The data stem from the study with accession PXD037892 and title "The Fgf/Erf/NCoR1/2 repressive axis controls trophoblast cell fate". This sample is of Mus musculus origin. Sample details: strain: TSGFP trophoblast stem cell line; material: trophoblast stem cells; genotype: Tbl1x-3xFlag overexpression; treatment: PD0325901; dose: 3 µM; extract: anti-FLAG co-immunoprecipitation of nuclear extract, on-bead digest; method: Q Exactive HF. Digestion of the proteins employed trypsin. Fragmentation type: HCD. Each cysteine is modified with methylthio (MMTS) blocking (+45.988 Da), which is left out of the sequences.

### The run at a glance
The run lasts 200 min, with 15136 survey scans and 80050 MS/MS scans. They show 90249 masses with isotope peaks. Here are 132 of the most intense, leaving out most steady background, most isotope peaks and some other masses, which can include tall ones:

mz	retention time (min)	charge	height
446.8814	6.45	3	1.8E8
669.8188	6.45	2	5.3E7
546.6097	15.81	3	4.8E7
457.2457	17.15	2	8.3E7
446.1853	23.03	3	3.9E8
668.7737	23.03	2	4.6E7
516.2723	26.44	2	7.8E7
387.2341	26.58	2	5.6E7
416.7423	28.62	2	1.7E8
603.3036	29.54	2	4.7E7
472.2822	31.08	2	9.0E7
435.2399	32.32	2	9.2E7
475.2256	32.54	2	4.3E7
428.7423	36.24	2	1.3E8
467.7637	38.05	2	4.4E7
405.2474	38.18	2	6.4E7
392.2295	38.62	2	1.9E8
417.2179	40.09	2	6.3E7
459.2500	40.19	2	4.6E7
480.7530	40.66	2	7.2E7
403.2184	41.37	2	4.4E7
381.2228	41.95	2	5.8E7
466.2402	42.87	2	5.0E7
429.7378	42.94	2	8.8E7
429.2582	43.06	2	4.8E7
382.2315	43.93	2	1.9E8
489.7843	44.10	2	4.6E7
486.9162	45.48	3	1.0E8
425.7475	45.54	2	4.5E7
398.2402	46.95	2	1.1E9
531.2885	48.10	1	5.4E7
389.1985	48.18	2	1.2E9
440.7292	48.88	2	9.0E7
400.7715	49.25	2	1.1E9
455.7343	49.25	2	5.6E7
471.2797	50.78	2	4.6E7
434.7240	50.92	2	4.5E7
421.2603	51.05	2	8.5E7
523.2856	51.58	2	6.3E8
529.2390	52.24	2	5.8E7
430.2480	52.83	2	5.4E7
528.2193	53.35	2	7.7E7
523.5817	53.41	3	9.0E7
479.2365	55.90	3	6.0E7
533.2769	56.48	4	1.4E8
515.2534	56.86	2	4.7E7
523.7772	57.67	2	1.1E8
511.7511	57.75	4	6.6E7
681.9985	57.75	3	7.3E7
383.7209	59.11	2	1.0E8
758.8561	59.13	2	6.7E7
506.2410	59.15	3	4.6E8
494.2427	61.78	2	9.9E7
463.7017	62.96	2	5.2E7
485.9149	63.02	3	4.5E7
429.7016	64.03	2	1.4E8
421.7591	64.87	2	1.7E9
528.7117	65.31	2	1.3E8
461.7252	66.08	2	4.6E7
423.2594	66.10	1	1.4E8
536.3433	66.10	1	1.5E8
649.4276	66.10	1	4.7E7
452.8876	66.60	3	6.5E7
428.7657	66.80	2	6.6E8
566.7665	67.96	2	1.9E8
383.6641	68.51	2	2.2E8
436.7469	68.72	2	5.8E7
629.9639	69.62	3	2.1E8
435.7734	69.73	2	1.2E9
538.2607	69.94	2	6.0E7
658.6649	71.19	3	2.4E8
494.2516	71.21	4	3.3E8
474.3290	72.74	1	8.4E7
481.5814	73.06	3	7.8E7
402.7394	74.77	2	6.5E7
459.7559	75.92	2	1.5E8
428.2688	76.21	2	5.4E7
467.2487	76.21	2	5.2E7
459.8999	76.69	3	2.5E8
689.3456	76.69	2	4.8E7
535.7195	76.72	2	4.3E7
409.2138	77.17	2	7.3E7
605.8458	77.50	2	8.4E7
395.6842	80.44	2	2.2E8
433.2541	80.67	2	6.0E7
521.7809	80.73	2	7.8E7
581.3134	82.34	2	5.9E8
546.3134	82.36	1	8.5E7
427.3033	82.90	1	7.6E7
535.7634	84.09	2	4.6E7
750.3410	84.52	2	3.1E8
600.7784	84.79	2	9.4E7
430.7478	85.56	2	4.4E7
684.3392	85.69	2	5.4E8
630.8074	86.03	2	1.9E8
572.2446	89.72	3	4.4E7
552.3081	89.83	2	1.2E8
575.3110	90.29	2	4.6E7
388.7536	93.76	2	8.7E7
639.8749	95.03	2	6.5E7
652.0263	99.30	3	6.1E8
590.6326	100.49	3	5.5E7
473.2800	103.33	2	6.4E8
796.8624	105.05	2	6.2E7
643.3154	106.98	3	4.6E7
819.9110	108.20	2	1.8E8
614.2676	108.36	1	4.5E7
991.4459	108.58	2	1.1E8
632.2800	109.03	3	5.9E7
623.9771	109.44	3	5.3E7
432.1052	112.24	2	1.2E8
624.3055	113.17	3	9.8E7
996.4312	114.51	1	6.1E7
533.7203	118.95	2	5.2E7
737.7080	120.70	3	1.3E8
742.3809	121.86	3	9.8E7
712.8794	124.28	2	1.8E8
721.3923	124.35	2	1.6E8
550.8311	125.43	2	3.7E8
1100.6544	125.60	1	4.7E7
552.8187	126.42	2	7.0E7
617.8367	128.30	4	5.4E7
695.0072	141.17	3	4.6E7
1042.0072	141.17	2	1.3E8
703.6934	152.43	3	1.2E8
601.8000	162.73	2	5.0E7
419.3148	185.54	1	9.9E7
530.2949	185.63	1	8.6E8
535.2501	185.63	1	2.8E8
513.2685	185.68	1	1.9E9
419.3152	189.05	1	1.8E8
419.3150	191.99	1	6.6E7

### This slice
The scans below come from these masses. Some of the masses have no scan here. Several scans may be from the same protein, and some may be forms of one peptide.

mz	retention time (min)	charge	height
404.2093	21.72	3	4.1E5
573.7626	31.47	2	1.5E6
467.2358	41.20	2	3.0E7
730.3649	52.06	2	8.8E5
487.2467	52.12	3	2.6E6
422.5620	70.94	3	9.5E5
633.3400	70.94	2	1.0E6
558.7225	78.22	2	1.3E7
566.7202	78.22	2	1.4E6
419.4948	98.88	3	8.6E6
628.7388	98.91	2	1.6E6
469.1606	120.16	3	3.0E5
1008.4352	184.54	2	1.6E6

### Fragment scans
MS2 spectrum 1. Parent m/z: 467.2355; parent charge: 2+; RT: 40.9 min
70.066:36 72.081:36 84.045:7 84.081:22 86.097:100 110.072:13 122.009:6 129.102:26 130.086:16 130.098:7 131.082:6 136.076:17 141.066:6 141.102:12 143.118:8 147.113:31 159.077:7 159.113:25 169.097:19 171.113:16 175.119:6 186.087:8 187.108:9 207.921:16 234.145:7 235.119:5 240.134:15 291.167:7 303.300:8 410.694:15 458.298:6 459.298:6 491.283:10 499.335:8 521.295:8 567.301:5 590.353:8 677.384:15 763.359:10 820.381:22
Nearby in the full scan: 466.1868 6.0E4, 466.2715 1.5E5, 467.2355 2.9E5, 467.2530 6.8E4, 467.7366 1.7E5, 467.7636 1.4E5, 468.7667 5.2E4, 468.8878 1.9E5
Fragment assignments: y1 +K = 147.113; y4 +RPV = 499.335; y6 +CD = 763.359; y7 +G = 820.381; y7++ = 410.694; b2 +LG = 171.113; y1-H2O = 129.102; y1-NH3 = 130.086; a2 = 143.118; imm P = 70.066; imm V = 72.081; imm K-NH3 = 84.081; imm L/I = 86.097
Likeliest peptide: LGCDRPVK
Conf.: confident, 98%
Source protein: F-box-like/WD repeat-containing protein TBL1X (Tbl1x, Q9QXE7)

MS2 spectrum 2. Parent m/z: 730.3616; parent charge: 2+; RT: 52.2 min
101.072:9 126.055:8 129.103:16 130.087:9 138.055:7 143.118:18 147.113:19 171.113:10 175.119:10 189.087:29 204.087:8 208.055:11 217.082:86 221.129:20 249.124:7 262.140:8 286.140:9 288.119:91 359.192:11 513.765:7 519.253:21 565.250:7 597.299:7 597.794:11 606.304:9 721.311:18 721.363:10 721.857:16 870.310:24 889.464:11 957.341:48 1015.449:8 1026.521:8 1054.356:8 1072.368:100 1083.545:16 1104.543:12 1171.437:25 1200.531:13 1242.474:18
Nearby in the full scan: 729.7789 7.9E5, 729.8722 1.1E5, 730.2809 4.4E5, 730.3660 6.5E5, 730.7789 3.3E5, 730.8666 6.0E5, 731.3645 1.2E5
Fragment assignments: y1 +K = 147.113; y8 = 889.464; y9 +H = 1026.521; y9++ = 513.765; y10 +G = 1083.545; y11++ +Q = 606.304; b2 +TF = 249.124; b9 = 1015.449; b10++ +N = 565.250; b11 +A = 1200.531; y1-H2O = 129.103; y1-NH3 = 130.087; y11-H2O++ = 597.299; y11-NH3++ = 597.794; a2 = 221.129; p-H2O++ = 721.363; p-NH3++ = 721.857; imm Q = 101.072
Likeliest peptide: TFQGHTN(+0.98)EVNAIK
Conf.: probable, 90%
Source protein: F-box-like/WD repeat-containing protein TBL1X (Tbl1x, Q9QXE7) (or a close relative)

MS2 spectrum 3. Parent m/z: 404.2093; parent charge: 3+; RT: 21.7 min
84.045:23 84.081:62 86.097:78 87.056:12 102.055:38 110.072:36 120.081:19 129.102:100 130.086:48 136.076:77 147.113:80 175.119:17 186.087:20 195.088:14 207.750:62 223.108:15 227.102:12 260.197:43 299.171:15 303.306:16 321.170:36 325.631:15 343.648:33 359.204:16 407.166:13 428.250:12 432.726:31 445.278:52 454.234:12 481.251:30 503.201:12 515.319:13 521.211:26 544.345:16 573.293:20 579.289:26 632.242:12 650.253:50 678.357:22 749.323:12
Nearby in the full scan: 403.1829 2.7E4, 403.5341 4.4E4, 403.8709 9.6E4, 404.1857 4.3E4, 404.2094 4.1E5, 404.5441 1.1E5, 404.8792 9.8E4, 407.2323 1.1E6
Fragment assignments: y1 +K = 147.113; y2 +I = 260.197; y4 +NA = 445.278; y5 +V = 544.345; b2 +QG = 186.087; y1-H2O = 129.102; y1-NH3 = 130.086; y4-NH3 = 428.250; b4-NH3 = 407.166; b5-NH3 = 521.211; b6-NH3 = 650.253; b6-NH3++ = 325.631; b7-NH3 = 749.323; int. GH = 195.088; int. NAI = 299.171; imm E-H2O = 84.045; imm K-NH3 = 84.081; imm L/I = 86.097; imm N = 87.056; imm E = 102.055; imm H = 110.072
Likeliest peptide: QGHTNEVNAIK
Conf.: confident, 99%
Source protein: F-box-like/WD repeat-containing protein TBL1X (Tbl1x, Q9QXE7) (or a close relative)

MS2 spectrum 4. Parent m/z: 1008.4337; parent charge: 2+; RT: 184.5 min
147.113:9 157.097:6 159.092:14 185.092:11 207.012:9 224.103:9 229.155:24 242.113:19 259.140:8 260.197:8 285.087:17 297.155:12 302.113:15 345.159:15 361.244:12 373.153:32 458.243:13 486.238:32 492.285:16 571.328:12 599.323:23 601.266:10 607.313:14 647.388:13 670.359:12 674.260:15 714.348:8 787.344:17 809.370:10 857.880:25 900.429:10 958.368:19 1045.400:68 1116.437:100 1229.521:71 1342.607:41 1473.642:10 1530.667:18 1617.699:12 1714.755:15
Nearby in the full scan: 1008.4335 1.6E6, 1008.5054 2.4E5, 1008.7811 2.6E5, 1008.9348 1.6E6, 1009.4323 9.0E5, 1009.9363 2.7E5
Fragment assignments: y1 +K = 147.113; y2 +L = 260.197; y3 +T = 361.244; y4 +M = 492.285; y5 +D = 607.313; y7 +SD = 809.370; y8 +C = 958.368; y9 +S = 1045.400; y10 +A = 1116.437; y11 +L = 1229.521; y12 +L = 1342.607; y13 +M = 1473.642; y14 +G = 1530.667; y15 +S = 1617.699; y16 +P = 1714.755; y16++ = 857.880; b2 +WD = 302.113; b6 = 674.260; b7 +L = 787.344; b8 +L = 900.429; int. PS-CO = 157.097; int. PS = 185.092; int. PSG-H2O = 224.103; int. PSG = 242.113; int. PSGM = 373.153; int. PSGML = 486.238; int. PSGMLL = 599.323; imm W = 159.092
Likeliest peptide: WDPSGMLLASCSDDMTLK
Conf.: confident, 99%
Source protein: F-box-like/WD repeat-containing protein TBL1X (Tbl1x, Q9QXE7)

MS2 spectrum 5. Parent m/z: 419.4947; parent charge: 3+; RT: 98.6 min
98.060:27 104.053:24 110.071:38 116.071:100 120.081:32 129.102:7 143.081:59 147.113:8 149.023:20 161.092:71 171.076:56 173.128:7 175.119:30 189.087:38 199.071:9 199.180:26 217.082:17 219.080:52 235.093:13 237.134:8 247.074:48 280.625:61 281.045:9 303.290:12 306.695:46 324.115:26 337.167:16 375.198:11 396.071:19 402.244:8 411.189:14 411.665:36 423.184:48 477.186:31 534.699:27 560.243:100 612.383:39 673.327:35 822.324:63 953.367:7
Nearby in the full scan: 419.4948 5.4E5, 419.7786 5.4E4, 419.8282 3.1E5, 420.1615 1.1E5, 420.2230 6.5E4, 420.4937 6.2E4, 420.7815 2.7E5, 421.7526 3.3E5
Fragment assignments: y1 +R = 175.119; y2 +C = 324.115; y3 +V = 423.184; y4 +H = 560.243; y4++ = 280.625; y5 +I = 673.327; y5++ = 337.167; y6 +C = 822.324; y6++ = 411.665; y7 +M = 953.367; y7++ = 477.186; y8++ +D = 534.699; b2 +ST = 189.087; b2-H2O = 171.076; a2 = 161.092; int. TD-H2O = 199.071; int. TD = 217.082; int. DM-CO = 219.080; int. HV = 237.134; int. DM = 247.074; int. MC = 281.045; int. DMC = 396.071; imm M = 104.053; imm H = 110.071
Likeliest peptide: STDMCIHVCR
Conf.: confident, 99%
Source protein: F-box-like/WD repeat-containing protein TBL1X (Tbl1x, Q9QXE7)

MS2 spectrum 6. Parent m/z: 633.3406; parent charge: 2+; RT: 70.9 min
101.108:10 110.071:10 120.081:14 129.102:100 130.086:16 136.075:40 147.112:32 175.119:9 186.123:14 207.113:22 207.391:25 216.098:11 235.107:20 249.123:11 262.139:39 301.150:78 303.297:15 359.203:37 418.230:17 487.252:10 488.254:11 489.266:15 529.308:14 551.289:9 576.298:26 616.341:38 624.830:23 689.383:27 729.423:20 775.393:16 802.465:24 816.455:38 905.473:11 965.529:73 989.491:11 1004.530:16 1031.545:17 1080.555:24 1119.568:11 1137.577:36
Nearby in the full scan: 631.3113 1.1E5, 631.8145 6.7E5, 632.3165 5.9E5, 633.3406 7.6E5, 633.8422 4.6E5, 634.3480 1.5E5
Fragment assignments: y1 +K = 147.112; y2 +D = 262.139; y4 +GV = 418.230; y5 +A = 489.266; y6 +S = 576.298; y7 +L = 689.383; y8 +I = 802.465; y9 +Y = 965.529; y10 +N(+0.98) = 1080.555; y11 +G = 1137.577; b2 +KG = 186.123; b3 +N(+0.98) = 301.150; b9 = 905.473; b10 +V = 1004.530; b11 +D = 1119.568; y1-H2O = 129.102; y1-NH3 = 130.086; a1 = 101.108; p-NH3++ = 624.830; int. SAG = 216.098; imm Y = 136.075
Likeliest peptide: KGN(+0.98)YILSAGVDK
Conf.: confident, 99%
Source protein: F-box-like/WD repeat-containing protein TBL1X (Tbl1x, Q9QXE7)

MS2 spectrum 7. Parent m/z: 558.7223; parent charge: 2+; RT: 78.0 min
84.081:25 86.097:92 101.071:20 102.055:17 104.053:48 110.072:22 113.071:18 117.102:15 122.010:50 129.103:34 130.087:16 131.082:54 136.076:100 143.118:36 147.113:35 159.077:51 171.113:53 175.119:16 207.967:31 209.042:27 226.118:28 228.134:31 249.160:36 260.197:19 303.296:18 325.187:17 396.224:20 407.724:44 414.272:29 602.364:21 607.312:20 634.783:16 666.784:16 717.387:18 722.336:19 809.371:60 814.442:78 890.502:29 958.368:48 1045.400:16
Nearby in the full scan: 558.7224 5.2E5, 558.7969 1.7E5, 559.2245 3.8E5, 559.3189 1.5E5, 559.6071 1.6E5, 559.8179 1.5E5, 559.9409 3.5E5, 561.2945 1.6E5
Compared with scan 4, this peptide measures about 899.42 Da lighter. Recurring here: that scan's y1, y2, y5, y7, y8 and y9.
Fragment assignments: y1 +K = 147.113; y2 +L = 260.197; y5 +DMT = 607.312; y6 +D = 722.336; y7 +S = 809.371; y8 +C = 958.368; y9 +S = 1045.400; b2 +AS = 159.077; y1-H2O = 129.103; y1-NH3 = 130.087; a2 = 131.082; imm K-NH3 = 84.081; imm L/I = 86.097; imm M = 104.053
Likeliest peptide: ASCSDDMTLK
Conf.: confident, 99%
Source protein: F-box-like/WD repeat-containing protein TBL1X (Tbl1x, Q9QXE7) (or a close relative)

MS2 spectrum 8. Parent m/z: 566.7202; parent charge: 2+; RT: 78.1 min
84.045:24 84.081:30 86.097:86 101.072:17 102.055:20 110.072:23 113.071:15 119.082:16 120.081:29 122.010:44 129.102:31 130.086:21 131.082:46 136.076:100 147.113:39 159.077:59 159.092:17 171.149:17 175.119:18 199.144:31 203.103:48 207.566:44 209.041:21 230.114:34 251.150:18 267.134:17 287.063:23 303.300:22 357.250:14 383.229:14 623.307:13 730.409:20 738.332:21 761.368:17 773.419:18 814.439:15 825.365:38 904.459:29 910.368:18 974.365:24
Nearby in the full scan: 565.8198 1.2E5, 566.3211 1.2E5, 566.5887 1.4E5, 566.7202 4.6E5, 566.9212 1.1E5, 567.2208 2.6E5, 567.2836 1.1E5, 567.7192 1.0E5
Relative to scan 7, the neutral mass is about 16.00 Da heavier. Shared peaks include scan 7's b2 and y1. Moved by the same mass: that scan's y5 to 623.307, y6 to 738.332, y7 to 825.365, y8 to 974.365.
Fragment assignments: y1 +K = 147.113; y5 = 623.307; y6 +D = 738.332; y7 +S = 825.365; y8 +C = 974.365; b2 +AS = 159.077; y1-H2O = 129.102; y1-NH3 = 130.086; y7-CH4SO = 761.368; y8-CH4SO = 910.368; a2 = 131.082; imm K-NH3 = 84.081; imm L/I = 86.097
Likeliest peptide: ASCSDDM(+15.99)TLK
Conf.: confident, 99%
Source protein: F-box-like/WD repeat-containing protein TBL1X (Tbl1x, Q9QXE7) (or a close relative)

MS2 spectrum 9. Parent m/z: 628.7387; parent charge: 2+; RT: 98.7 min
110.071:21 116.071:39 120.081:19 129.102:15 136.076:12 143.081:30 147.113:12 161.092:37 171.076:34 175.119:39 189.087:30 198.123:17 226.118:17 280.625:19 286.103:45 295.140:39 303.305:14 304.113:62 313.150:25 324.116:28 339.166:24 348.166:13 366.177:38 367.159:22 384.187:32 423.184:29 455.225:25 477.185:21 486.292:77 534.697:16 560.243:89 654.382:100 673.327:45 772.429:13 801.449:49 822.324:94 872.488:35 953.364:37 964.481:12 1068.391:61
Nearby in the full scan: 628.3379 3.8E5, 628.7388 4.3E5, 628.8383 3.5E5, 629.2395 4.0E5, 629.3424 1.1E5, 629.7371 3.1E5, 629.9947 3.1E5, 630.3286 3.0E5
Same neutral mass as scan 5, in a different charge state and at about the same time. The peaks in common include scan 5's y2, y3, y4, y5, y6, y7, y7++ and y8++.
Fragment assignments: y1 +R = 175.119; y2 +C = 324.116; y3 +V = 423.184; y4 +H = 560.243; y5 +I = 673.327; y6 +C = 822.324; y7 +M = 953.364; y7++ = 477.185; y8 +D = 1068.391; y8++ = 534.697; b2 +ST = 189.087; b3 +D = 304.113; b2-H2O = 171.076; b3-H2O = 286.103; a2 = 161.092; imm H = 110.071
Likeliest peptide: STDMCIHVCR
Conf.: confident, 99%
Source protein: F-box-like/WD repeat-containing protein TBL1X (Tbl1x, Q9QXE7)

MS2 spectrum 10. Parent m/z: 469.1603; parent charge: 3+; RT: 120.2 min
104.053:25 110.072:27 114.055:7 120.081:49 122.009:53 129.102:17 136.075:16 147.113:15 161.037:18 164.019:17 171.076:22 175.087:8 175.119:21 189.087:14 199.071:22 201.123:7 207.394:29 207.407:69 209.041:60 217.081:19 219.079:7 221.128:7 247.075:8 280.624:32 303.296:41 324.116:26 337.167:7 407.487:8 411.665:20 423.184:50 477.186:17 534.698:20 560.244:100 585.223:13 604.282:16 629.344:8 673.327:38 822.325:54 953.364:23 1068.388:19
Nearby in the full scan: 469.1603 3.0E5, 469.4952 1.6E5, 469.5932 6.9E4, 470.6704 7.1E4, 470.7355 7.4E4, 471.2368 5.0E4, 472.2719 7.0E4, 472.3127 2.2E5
Relative to scan 9, the neutral mass is about 149.00 Da heavier. Shared peaks include that scan's y3, y4, y5, y6, y7, y7++, y8 and y8++.
Fragment assignments: y1 +R = 175.119; y2 +C = 324.116; y3 +V = 423.184; y4 +H = 560.244; y4++ = 280.624; y5 +I = 673.327; y5++ = 337.167; y6 +C = 822.325; y6++ = 411.665; y7 +M = 953.364; y7++ = 477.186; y8 +D = 1068.388; y8++ = 534.698; y9++ +T = 585.223; a1 = 122.009; a2 = 209.041; int. ST-H2O = 171.076; int. ST = 189.087; int. TD-H2O = 199.071; int. TD = 217.081; int. DM-CO = 219.079; int. DM = 247.075; imm M = 104.053; imm H = 110.072
Likeliest peptide: CSTDMCIHVCR
Conf.: confident, 99%
Source protein: F-box-like/WD repeat-containing protein TBL1X (Tbl1x, Q9QXE7)

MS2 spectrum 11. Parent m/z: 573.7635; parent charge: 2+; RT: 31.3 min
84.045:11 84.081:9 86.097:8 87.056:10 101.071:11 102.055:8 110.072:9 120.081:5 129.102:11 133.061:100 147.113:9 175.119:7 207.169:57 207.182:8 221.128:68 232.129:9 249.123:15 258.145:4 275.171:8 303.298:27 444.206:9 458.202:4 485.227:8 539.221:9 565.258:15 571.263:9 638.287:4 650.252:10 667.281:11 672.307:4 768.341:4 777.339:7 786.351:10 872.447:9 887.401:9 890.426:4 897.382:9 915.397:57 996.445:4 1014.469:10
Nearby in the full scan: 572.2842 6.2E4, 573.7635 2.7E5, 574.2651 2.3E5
Fragment assignments: y1 +N = 133.061; y2 +V = 232.129; b2 +TF = 249.123; b5 +QGH = 571.263; b6 +T = 672.307; b7 +N = 786.351; b8 +E = 915.397; b8++ = 458.202; b9 +V = 1014.469; b7-H2O = 768.341; b8-H2O = 897.382; b9-H2O = 996.445; a2 = 221.128; a8 = 887.401; int. TNEV = 444.206; imm E-H2O = 84.045; imm N = 87.056; imm Q = 101.071; imm E = 102.055; imm H = 110.072; imm F = 120.081
Likeliest peptide: TFQGHTNEVN
Conf.: confident, 99%
Source protein: F-box-like/WD repeat-containing protein TBL1X (Tbl1x, Q9QXE7) (or a close relative)

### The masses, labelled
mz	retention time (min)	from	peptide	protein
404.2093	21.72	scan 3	QGHTNEVNAIK	Tbl1x (or a close relative)
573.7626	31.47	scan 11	TFQGHTNEVN	Tbl1x (or a close relative)
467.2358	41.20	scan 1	LGCDRPVK	Tbl1x
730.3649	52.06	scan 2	TFQGHTN(+0.98)EVNAIK	Tbl1x (or a close relative)
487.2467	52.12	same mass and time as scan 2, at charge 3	TFQGHTN(+0.98)EVNAIK	Tbl1x (or a close relative)
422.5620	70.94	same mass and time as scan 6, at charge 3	KGN(+0.98)YILSAGVDK	Tbl1x
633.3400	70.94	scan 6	KGN(+0.98)YILSAGVDK	Tbl1x
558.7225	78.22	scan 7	ASCSDDMTLK	Tbl1x (or a close relative)
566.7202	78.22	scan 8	ASCSDDM(+15.99)TLK	Tbl1x (or a close relative)
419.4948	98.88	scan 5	STDMCIHVCR	Tbl1x
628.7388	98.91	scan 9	STDMCIHVCR	Tbl1x
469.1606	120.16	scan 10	CSTDMCIHVCR	Tbl1x
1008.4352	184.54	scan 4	WDPSGMLLASCSDDMTLK	Tbl1x

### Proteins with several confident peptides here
- Scans 1, 2, 3, 4, 5, 6, 7, 8, 9, 10 and 11: 9 peptides of F-box-like/WD repeat-containing protein TBL1X (Tbl1x, Q9QXE7). These scans cover residues 290-301 and 338-387 of its 527 residues. 4 of the peptides could also come from a close relative.